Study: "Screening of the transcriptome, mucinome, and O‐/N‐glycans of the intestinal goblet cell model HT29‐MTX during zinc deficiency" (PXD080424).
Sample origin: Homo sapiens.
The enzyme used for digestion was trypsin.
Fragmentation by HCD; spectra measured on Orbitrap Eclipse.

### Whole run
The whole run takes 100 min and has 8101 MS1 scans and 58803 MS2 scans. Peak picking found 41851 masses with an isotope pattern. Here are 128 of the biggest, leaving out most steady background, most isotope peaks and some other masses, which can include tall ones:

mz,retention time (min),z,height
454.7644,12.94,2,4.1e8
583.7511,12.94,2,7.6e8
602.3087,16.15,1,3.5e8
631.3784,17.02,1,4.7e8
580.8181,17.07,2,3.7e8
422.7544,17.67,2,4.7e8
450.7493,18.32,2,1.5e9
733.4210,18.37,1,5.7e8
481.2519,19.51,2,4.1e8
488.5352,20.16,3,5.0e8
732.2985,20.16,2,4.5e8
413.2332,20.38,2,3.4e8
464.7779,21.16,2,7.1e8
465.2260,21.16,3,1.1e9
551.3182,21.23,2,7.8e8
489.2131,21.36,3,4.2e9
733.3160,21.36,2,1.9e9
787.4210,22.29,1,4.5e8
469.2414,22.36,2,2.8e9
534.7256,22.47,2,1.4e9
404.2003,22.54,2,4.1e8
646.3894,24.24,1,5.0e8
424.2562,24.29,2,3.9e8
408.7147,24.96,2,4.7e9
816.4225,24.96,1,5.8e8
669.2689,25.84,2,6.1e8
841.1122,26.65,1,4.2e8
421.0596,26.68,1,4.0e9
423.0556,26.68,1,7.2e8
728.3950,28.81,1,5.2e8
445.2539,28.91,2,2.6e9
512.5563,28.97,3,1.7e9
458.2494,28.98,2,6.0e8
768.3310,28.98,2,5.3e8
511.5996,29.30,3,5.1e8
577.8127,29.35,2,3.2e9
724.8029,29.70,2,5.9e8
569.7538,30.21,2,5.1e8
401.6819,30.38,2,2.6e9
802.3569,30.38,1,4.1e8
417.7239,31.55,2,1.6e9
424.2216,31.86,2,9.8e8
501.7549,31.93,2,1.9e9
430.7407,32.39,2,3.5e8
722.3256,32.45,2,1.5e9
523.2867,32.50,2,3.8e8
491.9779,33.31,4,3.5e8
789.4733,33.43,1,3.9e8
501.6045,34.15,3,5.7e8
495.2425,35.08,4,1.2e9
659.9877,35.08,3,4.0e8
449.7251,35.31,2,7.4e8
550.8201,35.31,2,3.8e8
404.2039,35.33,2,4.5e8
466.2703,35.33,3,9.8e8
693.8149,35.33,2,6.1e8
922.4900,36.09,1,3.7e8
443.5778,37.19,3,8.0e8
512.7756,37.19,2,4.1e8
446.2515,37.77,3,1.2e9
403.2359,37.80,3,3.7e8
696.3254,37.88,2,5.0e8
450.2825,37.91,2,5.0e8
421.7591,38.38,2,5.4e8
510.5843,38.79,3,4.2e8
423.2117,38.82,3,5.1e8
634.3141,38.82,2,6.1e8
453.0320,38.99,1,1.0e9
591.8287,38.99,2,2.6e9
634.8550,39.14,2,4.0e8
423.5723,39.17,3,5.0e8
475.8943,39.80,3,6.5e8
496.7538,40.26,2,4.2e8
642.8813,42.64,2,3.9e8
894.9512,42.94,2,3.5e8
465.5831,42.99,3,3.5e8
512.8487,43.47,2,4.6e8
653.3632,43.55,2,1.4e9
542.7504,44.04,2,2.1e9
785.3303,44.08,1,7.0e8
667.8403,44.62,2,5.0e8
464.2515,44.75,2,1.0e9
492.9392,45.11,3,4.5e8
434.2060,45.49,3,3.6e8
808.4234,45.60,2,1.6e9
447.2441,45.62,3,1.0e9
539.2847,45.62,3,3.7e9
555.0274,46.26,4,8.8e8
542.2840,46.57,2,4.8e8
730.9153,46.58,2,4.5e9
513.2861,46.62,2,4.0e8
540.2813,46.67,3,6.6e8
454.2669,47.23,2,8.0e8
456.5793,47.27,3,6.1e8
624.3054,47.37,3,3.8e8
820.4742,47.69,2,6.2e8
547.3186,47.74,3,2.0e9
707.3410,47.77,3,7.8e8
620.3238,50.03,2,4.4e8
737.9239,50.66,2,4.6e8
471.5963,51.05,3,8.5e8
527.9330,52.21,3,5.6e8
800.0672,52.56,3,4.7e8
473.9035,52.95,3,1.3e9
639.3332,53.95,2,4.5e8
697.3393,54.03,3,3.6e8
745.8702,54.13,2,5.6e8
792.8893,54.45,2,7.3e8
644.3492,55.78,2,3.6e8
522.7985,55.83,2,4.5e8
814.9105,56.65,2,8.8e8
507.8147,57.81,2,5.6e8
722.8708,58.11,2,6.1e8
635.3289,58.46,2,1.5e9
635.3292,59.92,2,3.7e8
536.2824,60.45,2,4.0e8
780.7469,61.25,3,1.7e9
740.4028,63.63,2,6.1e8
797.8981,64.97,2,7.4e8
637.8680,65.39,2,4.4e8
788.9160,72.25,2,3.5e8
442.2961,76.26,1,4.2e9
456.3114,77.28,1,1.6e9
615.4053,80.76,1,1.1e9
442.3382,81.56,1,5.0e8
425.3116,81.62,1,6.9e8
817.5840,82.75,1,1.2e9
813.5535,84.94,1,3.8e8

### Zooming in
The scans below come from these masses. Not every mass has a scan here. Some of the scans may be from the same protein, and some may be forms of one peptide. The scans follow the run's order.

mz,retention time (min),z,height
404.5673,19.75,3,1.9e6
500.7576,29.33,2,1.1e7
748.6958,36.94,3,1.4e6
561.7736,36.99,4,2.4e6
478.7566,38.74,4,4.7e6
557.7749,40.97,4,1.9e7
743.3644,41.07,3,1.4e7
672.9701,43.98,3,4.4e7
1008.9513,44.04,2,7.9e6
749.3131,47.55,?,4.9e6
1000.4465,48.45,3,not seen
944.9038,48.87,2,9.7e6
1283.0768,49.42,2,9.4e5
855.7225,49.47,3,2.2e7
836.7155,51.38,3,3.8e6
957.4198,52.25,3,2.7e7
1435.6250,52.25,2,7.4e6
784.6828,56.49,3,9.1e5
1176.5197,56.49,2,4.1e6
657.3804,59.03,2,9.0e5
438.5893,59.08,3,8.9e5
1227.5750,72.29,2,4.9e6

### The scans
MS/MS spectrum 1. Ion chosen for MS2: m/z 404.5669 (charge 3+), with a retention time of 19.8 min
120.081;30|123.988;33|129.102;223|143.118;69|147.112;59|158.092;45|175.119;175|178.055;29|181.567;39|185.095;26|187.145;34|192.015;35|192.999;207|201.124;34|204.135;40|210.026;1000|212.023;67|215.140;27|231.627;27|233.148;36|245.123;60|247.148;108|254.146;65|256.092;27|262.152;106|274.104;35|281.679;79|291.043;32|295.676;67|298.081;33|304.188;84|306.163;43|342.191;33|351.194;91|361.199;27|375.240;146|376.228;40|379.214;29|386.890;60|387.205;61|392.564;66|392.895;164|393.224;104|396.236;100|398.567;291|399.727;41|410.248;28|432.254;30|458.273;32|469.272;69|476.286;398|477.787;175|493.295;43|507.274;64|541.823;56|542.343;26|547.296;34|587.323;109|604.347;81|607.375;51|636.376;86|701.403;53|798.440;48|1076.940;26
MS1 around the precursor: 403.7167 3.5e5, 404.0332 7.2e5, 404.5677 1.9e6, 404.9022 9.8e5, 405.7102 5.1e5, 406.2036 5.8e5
Peak identities:
175.12 → y1
262.15 → y2
375.24 → y3
476.29 → y4
604.35 → y5
701.40 → y6
351.19 → y6²⁺
798.44 → y7
399.73 → y7²⁺
477.79 → y8²⁺
541.82 → y9²⁺
158.09 → y1-NH3
245.12 → y2-NH3
458.27 → y4-H2O
587.32 → y5-NH3
342.19 → y6-H2O²⁺
469.27 → y8-NH3²⁺
396.24 → b3-H2O
493.30 → b4-H2O
247.15 → b4-H2O²⁺
295.68 → b5-H2O²⁺
398.57 → precursor-H2O³⁺
187.15 → int TL-CO
201.12 → int LS
215.14 → int TL
Leading candidate: EKRPPQTLSR (confidence 0.99)

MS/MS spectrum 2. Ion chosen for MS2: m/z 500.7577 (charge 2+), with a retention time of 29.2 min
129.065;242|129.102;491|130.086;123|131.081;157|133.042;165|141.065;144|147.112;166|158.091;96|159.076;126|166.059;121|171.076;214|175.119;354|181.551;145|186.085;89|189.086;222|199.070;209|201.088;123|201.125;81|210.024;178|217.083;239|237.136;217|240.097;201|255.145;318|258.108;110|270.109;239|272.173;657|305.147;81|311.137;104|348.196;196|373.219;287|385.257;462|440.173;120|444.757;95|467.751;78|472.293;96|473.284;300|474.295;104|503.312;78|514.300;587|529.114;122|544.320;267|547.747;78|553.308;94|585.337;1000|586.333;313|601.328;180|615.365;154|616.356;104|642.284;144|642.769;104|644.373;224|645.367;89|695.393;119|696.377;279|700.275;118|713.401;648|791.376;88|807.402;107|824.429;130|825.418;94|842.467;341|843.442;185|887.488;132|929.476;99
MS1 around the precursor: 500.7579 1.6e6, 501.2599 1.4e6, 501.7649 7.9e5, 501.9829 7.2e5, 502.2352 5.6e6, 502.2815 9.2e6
Peak identities:
175.12 → y1
272.17 → y2
385.26 → y3
514.30 → y4
585.34 → y5
713.40 → y6
929.48 → y8
159.08 → b2
158.09 → y1-NH3
255.15 → y2-NH3
695.39 → y6-H2O
696.38 → y6-NH3
348.20 → y6-H2O²⁺
824.43 → y7-H2O
825.42 → y7-NH3
141.07 → b2-H2O
270.11 → b3-H2O
131.08 → a2
189.09 → int SE-CO
199.07 → int SE-H2O
201.09 → int AE
217.08 → int SE
240.10 → int EQ-H2O
258.11 → int EQ
Leading candidate: ASEQAELPR (confidence 0.99)

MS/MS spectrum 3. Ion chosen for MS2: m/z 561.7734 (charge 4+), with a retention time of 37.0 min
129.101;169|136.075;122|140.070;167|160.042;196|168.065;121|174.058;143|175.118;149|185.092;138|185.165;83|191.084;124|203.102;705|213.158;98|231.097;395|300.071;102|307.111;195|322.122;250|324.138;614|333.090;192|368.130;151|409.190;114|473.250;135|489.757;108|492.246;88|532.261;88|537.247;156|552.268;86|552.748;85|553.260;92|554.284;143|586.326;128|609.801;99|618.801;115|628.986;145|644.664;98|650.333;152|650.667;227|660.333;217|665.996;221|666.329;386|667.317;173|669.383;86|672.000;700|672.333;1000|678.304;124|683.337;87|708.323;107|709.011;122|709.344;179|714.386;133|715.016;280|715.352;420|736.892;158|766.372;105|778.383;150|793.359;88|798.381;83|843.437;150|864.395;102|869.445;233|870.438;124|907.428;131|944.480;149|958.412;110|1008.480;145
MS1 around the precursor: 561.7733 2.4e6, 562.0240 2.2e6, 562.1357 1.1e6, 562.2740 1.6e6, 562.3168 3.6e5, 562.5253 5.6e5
Peak identities:
175.12 → y1
409.19 → y3
537.25 → y4
650.33 → y5
778.38 → y6
907.43 → y7
1008.48 → y8
628.99 → y16³⁺
672.00 → y17³⁺
715.02 → y18³⁺
231.10 → b2
618.80 → b11²⁺
532.26 → b14³⁺
473.25 → y4-CH4SO
843.44 → y7-CH4SO
944.48 → y8-CH4SO
609.80 → b11-H2O²⁺
660.33 → b12-H2O²⁺
203.10 → a2
672.33 → y17³⁺ iso1
715.35 → y18³⁺ iso1
Leading candidate: TEELNREVAGHTEQLQM(ox)SR (confidence 0.99)

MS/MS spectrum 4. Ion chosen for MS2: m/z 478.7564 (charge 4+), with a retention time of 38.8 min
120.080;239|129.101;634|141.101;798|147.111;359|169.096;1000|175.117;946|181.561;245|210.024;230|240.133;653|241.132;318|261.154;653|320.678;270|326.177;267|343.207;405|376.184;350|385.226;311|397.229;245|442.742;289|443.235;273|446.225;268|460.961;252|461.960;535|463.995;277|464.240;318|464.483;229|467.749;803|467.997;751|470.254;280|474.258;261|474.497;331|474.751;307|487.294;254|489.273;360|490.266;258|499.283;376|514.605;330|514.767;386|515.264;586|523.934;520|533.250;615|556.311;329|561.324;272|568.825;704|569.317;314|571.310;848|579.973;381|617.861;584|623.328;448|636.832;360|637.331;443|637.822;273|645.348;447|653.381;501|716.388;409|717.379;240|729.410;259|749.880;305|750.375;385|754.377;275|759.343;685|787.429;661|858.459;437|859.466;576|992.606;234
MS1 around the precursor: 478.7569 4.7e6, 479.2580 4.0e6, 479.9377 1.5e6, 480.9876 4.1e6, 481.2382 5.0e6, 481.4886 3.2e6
Peak identities:
175.12 → y1
343.21 → y3
446.23 → y4
533.25 → y5
759.34 → y7
514.77 → y9²⁺
571.31 → y10²⁺
636.83 → y11²⁺
749.88 → y13²⁺
320.68 → b5²⁺
442.74 → b7²⁺
499.28 → b8²⁺
385.23 → b9³⁺
523.93 → b13³⁺
579.97 → b15³⁺
326.18 → y3-NH3
241.13 → b2-NH3
397.23 → b3-NH3
623.33 → b5-NH3
754.38 → b6-NH3
568.83 → b9-NH3²⁺
474.26 → precursor-H2O⁴⁺
474.50 → precursor-NH3⁴⁺
474.75 → precursor-NH3⁴⁺ iso1
637.33 → y11²⁺ iso1
750.38 → y13²⁺ iso1
Leading candidate: TRRPEMLLRPESCPAR (confidence 0.99)

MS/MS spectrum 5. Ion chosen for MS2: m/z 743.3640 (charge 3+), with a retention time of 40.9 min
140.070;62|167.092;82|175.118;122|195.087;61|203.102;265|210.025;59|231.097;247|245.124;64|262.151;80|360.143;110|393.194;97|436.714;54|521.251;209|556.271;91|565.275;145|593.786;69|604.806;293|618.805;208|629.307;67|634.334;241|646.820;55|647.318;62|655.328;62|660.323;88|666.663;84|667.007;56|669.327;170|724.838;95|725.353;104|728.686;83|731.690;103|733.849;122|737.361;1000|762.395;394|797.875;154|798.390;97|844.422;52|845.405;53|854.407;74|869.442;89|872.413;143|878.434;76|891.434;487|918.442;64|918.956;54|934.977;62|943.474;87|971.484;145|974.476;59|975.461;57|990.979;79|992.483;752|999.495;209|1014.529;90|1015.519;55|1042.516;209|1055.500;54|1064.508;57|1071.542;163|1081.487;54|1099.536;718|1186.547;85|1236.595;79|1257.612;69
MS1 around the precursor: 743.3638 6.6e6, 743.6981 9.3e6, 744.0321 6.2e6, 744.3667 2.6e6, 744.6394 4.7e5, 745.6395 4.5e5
Relative to scan 3, the neutral mass is about 15.99 Da lighter. Recurring here: that scan's b2, b11²⁺ and y1. Shifted by that mass: that scan's y3 to 393.19, y4 to 521.25, y5 to 634.33, y6 to 762.40, y7 to 891.43.
Peak identities:
175.12 → y1
262.15 → y2
393.19 → y3
521.25 → y4
634.33 → y5
762.40 → y6
891.43 → y7
992.48 → y8
565.28 → y9²⁺
1186.55 → y10
593.79 → y10²⁺
1257.61 → y11
629.31 → y11²⁺
878.43 → y15²⁺
934.98 → y16²⁺
999.50 → y17²⁺
666.66 → y17³⁺
231.10 → b2
360.14 → b3
872.41 → b7
436.71 → b7²⁺
971.48 → b8
1042.52 → b9
1099.54 → b10
1236.60 → b11
618.81 → b11²⁺
669.33 → b12²⁺
733.85 → b13²⁺
797.88 → b14²⁺
854.41 → b15²⁺
918.44 → b16²⁺
245.12 → y2-NH3
974.48 → y8-H2O
975.46 → y8-NH3
556.27 → y9-H2O²⁺
990.98 → y17-NH3²⁺
1055.50 → y18-NH3²⁺
725.35 → b6-H2O
660.32 → b12-H2O²⁺
724.84 → b13-H2O²⁺
845.41 → b15-H2O²⁺
203.10 → a2
844.42 → a7
1014.53 → a9
1071.54 → a10
737.36 → precursor-H2O³⁺
167.09 → int GH-CO
195.09 → int GH
Leading candidate: TEELNREVAGHTEQLQMSR (confidence 0.99)

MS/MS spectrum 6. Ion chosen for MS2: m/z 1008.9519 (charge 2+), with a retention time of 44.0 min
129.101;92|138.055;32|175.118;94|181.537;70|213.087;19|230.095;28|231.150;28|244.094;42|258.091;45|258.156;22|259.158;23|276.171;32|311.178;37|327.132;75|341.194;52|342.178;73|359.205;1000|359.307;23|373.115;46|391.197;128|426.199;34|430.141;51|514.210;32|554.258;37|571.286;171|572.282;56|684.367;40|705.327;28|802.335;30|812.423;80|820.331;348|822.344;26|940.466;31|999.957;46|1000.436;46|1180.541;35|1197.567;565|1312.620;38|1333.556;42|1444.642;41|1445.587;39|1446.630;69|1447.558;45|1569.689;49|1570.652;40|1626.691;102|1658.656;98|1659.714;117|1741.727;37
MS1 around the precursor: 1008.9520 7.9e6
Peak identities:
175.12 → y1
359.21 → y3
571.29 → y5
684.37 → y6
812.42 → y8
1197.57 → y11
1312.62 → y12
1569.69 → y14
1626.69 → y15
1741.73 → y16
276.17 → b2
391.20 → b3
820.33 → b7
1446.63 → b13
341.19 → y3-H2O
342.18 → y3-NH3
554.26 → y5-NH3
1180.54 → y11-NH3
258.16 → b2-H2O
802.34 → b7-H2O
999.96 → precursor-H2O²⁺
1000.44 → precursor-NH3²⁺
213.09 → int DP
230.10 → int PC(cam)-CO
258.09 → int PC(cam)
373.12 → int PC(cam)D
430.14 → int DGPC(cam)
514.21 → int PC(cam)QGA
Leading candidate: KFDGPC(cam)DPC(cam)QGALPDPSR (confidence 0.99)

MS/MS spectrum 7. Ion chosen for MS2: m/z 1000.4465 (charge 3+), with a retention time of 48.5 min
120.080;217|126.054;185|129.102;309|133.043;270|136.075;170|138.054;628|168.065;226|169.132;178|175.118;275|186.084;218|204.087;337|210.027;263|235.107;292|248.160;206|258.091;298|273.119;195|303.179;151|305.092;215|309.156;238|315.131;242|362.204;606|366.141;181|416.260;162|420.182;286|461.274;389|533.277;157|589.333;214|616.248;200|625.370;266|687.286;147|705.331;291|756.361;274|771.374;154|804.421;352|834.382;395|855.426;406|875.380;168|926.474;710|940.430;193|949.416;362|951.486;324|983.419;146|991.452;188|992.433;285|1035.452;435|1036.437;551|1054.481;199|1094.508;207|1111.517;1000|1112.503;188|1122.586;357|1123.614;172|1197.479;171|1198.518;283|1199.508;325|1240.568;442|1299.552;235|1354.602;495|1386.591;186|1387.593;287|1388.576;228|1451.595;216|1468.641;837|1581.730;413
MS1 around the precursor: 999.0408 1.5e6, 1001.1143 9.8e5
Peak identities:
175.12 → y1
303.18 → y2
416.26 → y3
705.33 → y5
834.38 → y6
949.42 → y7
1036.44 → y8
1199.51 → y9
1387.59 → y11
756.36 → b7
855.43 → b8
926.47 → b9
1122.59 → b11
305.09 → int C(cam)GS
133.04 → imm(C(cam))
136.08 → imm(Y)
Leading candidate: KSPC(cam)PSVVAPVC(cam)GSDASTYSN(deam)EC(cam)ELQR (confidence 0.65) / KSPC(cam)PSVVAPVC(cam)GSDASTYSNEC(cam)ELQR selected as M+1 (confidence 0.05)

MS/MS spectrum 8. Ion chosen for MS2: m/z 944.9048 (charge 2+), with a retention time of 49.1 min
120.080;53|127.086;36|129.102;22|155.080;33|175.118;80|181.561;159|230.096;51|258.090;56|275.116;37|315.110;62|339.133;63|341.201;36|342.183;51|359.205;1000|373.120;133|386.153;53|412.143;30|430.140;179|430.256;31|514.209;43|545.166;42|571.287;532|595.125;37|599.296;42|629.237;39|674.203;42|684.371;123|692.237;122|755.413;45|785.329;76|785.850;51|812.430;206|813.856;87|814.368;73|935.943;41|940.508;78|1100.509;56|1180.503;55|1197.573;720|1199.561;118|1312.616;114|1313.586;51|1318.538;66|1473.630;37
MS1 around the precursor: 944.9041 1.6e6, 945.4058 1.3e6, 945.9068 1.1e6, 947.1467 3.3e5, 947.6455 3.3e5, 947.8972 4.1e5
Compared with scan 6, the neutral mass is about 128.09 Da lighter. The peaks in common include that scan's y1, y3, y5, y6, y8, y11 and y12. Shifted by that mass: that scan's b7 to 692.24 (b6 here), b13 to 1318.54 (b12 here).
Peak identities:
175.12 → y1
359.21 → y3
571.29 → y5
684.37 → y6
755.41 → y7
812.43 → y8
1100.51 → y10
1197.57 → y11
599.30 → y11²⁺
1312.62 → y12
785.33 → y14²⁺
813.86 → y15²⁺
692.24 → b6
1318.54 → b12
342.18 → y3-NH3
230.10 → int PC(cam)-CO
258.09 → int PC(cam)
373.12 → int PC(cam)D
386.15 → int PC(cam)Q
430.14 → int DGPC(cam)
514.21 → int PC(cam)QGA
120.08 → imm(F)
Leading candidate: FDGPC(cam)DPC(cam)QGALPDPSR (confidence 0.99)

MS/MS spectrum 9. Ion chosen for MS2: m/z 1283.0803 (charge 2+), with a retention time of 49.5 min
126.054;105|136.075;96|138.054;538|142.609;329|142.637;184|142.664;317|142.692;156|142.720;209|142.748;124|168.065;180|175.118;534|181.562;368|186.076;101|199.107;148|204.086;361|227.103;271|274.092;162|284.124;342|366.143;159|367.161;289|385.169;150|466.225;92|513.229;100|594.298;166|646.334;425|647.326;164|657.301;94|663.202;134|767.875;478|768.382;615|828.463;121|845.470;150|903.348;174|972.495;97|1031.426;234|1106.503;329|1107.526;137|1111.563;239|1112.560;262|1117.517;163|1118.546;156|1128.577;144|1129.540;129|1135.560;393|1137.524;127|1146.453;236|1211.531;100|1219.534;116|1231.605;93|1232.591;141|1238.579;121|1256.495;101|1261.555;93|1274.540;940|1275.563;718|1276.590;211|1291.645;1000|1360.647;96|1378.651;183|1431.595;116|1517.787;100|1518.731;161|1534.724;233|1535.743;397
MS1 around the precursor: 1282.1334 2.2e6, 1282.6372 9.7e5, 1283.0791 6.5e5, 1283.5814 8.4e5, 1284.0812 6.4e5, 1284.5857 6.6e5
Peak identities:
175.12 → y1
845.47 → y6
1128.58 → y9
1291.65 → y10
1534.72 → y13
767.88 → y13²⁺
513.23 → b6
1031.43 → b11
828.46 → y6-NH3
1111.56 → y9-NH3
594.30 → b7-H2O
1256.50 → b14-H2O
1274.54 → precursor-NH3²⁺
284.12 → int PEG
385.17 → int PEGT
136.08 → imm(Y)
768.38 → y13²⁺ iso1
1112.56 → y9-NH3 iso1
Leading candidate: GAPEGTVC(cam)GSDGADYPGEC(cam)QLLRR (confidence 0.90)

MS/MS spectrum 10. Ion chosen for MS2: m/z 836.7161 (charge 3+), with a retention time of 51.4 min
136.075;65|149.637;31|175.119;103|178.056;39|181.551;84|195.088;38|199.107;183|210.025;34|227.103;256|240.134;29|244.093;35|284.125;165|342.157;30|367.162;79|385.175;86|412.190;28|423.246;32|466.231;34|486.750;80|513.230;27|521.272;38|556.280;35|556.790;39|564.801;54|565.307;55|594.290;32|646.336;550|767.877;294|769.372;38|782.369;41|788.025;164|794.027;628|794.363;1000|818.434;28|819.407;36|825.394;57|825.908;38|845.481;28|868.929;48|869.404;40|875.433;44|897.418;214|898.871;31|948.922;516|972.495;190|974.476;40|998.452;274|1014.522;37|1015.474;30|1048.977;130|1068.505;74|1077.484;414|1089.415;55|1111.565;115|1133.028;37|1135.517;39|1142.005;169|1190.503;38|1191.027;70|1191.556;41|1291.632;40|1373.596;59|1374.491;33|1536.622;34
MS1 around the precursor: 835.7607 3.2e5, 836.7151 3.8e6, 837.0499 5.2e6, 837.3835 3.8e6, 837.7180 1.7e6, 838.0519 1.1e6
Compared with scan 9, this peptide measures about 57.02 Da lighter. Recurring here: scan 9's y1, y6 and y13²⁺.
Peak identities:
175.12 → y1
845.48 → y6
423.25 → y6²⁺
564.80 → y9²⁺
646.34 → y10²⁺
767.88 → y13²⁺
825.39 → y14²⁺
897.42 → y16²⁺
1077.48 → y19²⁺
1014.52 → y8-NH3
1111.57 → y9-NH3
556.28 → y9-NH3²⁺
1068.51 → y19-H2O²⁺
244.09 → int DGA
284.13 → int PEG
385.18 → int PEGT
136.08 → imm(Y)
565.31 → y9²⁺ iso1
Leading candidate: APEGTVC(cam)GSDGADYPGEC(cam)QLLRR (confidence 0.90)

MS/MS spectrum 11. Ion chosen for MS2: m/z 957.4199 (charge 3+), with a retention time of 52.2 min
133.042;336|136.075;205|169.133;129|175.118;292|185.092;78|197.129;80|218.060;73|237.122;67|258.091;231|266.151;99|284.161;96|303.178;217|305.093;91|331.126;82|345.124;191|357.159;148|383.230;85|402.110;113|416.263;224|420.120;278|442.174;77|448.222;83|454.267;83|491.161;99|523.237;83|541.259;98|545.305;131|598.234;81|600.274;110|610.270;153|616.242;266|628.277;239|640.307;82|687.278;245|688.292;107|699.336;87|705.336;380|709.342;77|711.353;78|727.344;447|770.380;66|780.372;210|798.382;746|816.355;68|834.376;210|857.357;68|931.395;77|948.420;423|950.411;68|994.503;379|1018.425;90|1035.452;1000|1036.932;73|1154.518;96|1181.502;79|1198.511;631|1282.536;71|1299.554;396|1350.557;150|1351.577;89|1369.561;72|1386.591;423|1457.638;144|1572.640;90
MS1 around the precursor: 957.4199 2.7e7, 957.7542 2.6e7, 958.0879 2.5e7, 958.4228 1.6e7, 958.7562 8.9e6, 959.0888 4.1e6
Peak identities:
175.12 → y1
303.18 → y2
416.26 → y3
545.31 → y4
705.34 → y5
834.38 → y6
948.42 → y7
1035.45 → y8
1198.51 → y9
1299.55 → y10
1386.59 → y11
1457.64 → y12
1572.64 → y13
1036.93 → y18²⁺
185.09 → b2
345.12 → b3
442.17 → b4
628.28 → b6
727.34 → b7
798.38 → b8
994.50 → b10
1154.52 → b11
816.36 → y6-H2O
931.40 → y7-NH3
1018.43 → y8-NH3
1181.50 → y9-NH3
1282.54 → y10-NH3
1369.56 → y11-NH3
610.27 → b6-H2O
709.34 → b7-H2O
780.37 → b8-H2O
169.13 → int PV-CO
197.13 → int PV
218.06 → int C(cam)G
258.09 → int PC(cam)
266.15 → int PSV-H2O
284.16 → int PSV
305.09 → int C(cam)GS
331.13 → int SNE
357.16 → int PVC(cam)
383.23 → int PSVV
420.12 → int C(cam)GSD
454.27 → int PSVVA
616.24 → int PVC(cam)GSD
640.31 → int PC(cam)PSVV
133.04 → imm(C(cam))
136.08 → imm(Y)
Leading candidate: SPC(cam)PSVVAPVC(cam)GSDASTYSNEC(cam)ELQR (confidence 0.99)

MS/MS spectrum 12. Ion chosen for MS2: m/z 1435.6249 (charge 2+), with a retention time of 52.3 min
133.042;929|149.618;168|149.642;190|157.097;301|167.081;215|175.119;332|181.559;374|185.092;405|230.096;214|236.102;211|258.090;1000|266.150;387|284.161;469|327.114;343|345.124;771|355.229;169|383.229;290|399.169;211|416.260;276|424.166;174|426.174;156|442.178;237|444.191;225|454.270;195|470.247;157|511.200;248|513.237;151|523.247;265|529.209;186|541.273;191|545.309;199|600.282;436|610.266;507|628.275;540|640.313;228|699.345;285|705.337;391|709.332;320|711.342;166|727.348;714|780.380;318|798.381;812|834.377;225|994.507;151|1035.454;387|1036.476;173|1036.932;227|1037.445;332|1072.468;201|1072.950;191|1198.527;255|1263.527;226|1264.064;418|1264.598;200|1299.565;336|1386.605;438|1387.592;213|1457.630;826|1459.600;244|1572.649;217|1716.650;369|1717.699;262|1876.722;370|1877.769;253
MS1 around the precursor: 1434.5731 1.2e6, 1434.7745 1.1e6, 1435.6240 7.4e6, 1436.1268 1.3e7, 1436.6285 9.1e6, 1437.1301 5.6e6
Same neutral mass as scan 11, at another charge and at about the same time. The peaks in common include that scan's y6, y8, y9, y10, y11, y12, y13 and y18²⁺.
Peak identities:
175.12 → y1
416.26 → y3
545.31 → y4
705.34 → y5
834.38 → y6
1035.45 → y8
1198.53 → y9
1299.57 → y10
1386.61 → y11
1457.63 → y12
1572.65 → y13
1876.72 → y16
1036.93 → y18²⁺
1072.47 → y19²⁺
185.09 → b2
345.12 → b3
442.18 → b4
529.21 → b5
628.28 → b6
727.35 → b7
798.38 → b8
994.51 → b10
167.08 → b2-H2O
327.11 → b3-H2O
424.17 → b4-H2O
511.20 → b5-H2O
610.27 → b6-H2O
709.33 → b7-H2O
780.38 → b8-H2O
157.10 → a2
600.28 → a6
230.10 → int PC(cam)-CO
258.09 → int PC(cam)
266.15 → int PSV-H2O
284.16 → int PSV
383.23 → int PSVV
444.19 → int C(cam)PSV
454.27 → int PSVVA
640.31 → int PC(cam)PSVV
133.04 → imm(C(cam))
Leading candidate: SPC(cam)PSVVAPVC(cam)GSDASTYSNEC(cam)ELQR (confidence 0.99)

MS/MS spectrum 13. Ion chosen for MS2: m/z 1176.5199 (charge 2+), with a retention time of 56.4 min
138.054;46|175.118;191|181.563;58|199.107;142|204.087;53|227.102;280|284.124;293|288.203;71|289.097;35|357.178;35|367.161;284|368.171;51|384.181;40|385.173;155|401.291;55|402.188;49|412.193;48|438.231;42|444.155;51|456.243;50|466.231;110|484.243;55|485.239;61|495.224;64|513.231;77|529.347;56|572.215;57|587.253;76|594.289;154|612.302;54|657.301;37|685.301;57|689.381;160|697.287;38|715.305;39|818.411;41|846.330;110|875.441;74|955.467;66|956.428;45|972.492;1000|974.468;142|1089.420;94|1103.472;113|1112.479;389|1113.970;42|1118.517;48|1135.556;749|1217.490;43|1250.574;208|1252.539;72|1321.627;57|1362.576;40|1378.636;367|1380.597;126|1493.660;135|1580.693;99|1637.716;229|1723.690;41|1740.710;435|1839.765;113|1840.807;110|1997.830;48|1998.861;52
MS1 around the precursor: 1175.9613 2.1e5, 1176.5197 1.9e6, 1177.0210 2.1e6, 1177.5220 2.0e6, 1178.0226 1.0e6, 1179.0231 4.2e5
Peak identities:
175.12 → y1
288.20 → y2
401.29 → y3
529.35 → y4
689.38 → y5
818.41 → y6
875.44 → y7
972.49 → y8
1135.56 → y9
1250.57 → y10
1321.63 → y11
1378.64 → y12
1493.66 → y13
1580.69 → y14
1637.72 → y15
1997.83 → y18
715.31 → b7
1217.49 → b13
955.47 → y8-NH3
1118.52 → y9-NH3
697.29 → b7-H2O
199.11 → int PE-CO
227.10 → int PE
284.12 → int PEG
289.10 → int C(cam)Q
385.17 → int PEGT
444.16 → int PGEC(cam)
484.24 → int PEGTV
572.22 → int PGEC(cam)Q
Leading candidate: APEGTVC(cam)GSDGADYPGEC(cam)QLLR (confidence 0.99)

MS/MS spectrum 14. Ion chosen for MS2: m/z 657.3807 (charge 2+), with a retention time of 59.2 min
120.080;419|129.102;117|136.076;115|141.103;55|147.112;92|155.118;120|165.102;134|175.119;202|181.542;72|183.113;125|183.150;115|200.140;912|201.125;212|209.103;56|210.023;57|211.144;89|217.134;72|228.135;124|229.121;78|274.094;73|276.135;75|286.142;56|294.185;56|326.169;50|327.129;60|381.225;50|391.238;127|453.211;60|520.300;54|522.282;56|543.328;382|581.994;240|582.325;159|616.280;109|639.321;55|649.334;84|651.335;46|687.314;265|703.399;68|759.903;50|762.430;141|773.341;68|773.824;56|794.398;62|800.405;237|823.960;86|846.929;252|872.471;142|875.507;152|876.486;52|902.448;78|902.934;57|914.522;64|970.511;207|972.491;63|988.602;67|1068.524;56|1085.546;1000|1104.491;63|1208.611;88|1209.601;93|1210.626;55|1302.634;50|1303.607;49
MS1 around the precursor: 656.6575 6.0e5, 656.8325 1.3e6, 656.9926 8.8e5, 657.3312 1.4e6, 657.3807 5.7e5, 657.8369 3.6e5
Peak identities:
147.11 → y1
520.30 → y4
649.33 → y5
762.43 → y6
875.51 → y7
988.60 → y8
543.33 → y9²⁺
229.12 → b2
326.17 → b3
129.10 → y1-H2O
201.13 → a2
Leading candidate: DLPLLIENMKK (confidence 0.99)

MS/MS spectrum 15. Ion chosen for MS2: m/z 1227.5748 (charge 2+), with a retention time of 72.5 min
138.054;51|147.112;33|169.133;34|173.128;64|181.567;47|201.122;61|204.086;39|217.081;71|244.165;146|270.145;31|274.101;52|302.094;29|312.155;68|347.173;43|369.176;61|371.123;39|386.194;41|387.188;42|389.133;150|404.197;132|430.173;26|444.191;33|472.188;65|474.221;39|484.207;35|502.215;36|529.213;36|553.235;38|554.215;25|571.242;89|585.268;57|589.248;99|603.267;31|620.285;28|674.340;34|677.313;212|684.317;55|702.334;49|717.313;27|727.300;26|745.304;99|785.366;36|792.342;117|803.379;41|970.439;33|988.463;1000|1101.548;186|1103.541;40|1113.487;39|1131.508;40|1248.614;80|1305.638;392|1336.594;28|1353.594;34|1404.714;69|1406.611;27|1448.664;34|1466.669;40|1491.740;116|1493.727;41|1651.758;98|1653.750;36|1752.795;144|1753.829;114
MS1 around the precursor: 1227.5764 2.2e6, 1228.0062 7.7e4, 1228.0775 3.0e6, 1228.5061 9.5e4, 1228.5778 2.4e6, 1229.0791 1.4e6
Peak identities:
147.11 → y1
1466.67 → y12
1651.76 → y14
1752.80 → y15
274.10 → b3
474.22 → b5
702.33 → b7
803.38 → b8
988.46 → b10
1448.66 → y12-H2O
684.32 → b7-H2O
785.37 → b8-H2O
970.44 → b10-H2O
387.19 → int GETV
Leading candidate: SGETVIN(deam)TANYHDTSPYRWGGK (confidence 0.65)

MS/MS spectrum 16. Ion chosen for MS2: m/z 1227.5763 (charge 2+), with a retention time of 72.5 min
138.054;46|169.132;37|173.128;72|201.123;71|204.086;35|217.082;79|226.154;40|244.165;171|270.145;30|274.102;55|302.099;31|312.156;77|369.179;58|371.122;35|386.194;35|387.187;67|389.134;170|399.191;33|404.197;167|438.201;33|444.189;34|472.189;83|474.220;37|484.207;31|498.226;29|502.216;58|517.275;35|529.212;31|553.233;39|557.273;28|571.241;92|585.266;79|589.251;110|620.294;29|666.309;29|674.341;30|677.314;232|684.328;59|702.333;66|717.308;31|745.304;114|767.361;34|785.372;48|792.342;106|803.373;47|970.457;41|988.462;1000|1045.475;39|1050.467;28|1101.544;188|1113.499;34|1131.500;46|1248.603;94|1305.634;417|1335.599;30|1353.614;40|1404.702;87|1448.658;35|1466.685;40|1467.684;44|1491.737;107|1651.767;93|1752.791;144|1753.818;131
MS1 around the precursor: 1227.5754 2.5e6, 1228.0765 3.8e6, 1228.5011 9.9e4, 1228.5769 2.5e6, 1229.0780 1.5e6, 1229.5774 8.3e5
Peak identities:
1466.69 → y12
1651.77 → y14
1752.79 → y15
274.10 → b3
474.22 → b5
702.33 → b7
803.37 → b8
988.46 → b10
1448.66 → y12-H2O
684.33 → b7-H2O
785.37 → b8-H2O
970.46 → b10-H2O
674.34 → a7
387.19 → int GETV
1467.68 → y12 iso1
Leading candidate: SGETVIN(deam)TANYHDTSPYRWGGK (confidence 0.45)

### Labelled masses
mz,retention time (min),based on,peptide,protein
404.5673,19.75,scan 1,EKRPPQTLSR,AGR3
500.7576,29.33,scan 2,ASEQAELPR,OAF
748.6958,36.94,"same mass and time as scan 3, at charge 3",TEELNREVAGHTEQLQM(ox)SR,KRT19 (or a close relative)
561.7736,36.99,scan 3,TEELNREVAGHTEQLQM(ox)SR,KRT19 (or a close relative)
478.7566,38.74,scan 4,TRRPEMLLRPESCPAR,AGRN
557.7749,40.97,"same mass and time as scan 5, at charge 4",TEELNREVAGHTEQLQMSR,KRT19 (or a close relative)
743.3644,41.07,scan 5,TEELNREVAGHTEQLQMSR,KRT19 (or a close relative)
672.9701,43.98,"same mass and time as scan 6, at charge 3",KFDGPC(cam)DPC(cam)QGALPDPSR,AGRN
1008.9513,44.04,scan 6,KFDGPC(cam)DPC(cam)QGALPDPSR,AGRN
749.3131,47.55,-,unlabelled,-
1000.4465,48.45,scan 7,KSPC(cam)PSVVAPVC(cam)GSDASTYSN(deam)EC(cam)ELQR (uncertain),"AGRN, if the peptide is right"
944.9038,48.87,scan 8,FDGPC(cam)DPC(cam)QGALPDPSR,AGRN
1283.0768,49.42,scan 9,GAPEGTVC(cam)GSDGADYPGEC(cam)QLLRR,AGRN
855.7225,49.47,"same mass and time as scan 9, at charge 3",GAPEGTVC(cam)GSDGADYPGEC(cam)QLLRR,AGRN
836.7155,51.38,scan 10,APEGTVC(cam)GSDGADYPGEC(cam)QLLRR,AGRN
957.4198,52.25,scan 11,SPC(cam)PSVVAPVC(cam)GSDASTYSNEC(cam)ELQR,AGRN
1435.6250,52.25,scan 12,SPC(cam)PSVVAPVC(cam)GSDASTYSNEC(cam)ELQR,AGRN
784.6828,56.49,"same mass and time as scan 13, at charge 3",APEGTVC(cam)GSDGADYPGEC(cam)QLLR,AGRN
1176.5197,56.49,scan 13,APEGTVC(cam)GSDGADYPGEC(cam)QLLR,AGRN
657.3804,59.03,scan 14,DLPLLIENMKK,AGR3
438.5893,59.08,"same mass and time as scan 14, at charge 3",DLPLLIENMKK,AGR3
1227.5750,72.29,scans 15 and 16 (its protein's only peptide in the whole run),SGETVIN(deam)TANYHDTSPYRWGGK (uncertain),"ADGRL1, if the peptide is right (rests on one peptide)"

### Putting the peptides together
- Scans 1 and 14: 2 peptides of Anterior gradient protein 3 (AGR3, Q8TD06). These scans cover residues 27-36 and 147-157 of its 166 residues.
- Scans 4, 6, 8, 9, 10, 11, 12 and 13: 7 peptides of Agrin (AGRN, O00468). These scans cover residues 200-225, 278-301, 312-329 and 337-352 of its 2068 residues. Scan 7 may belong here too.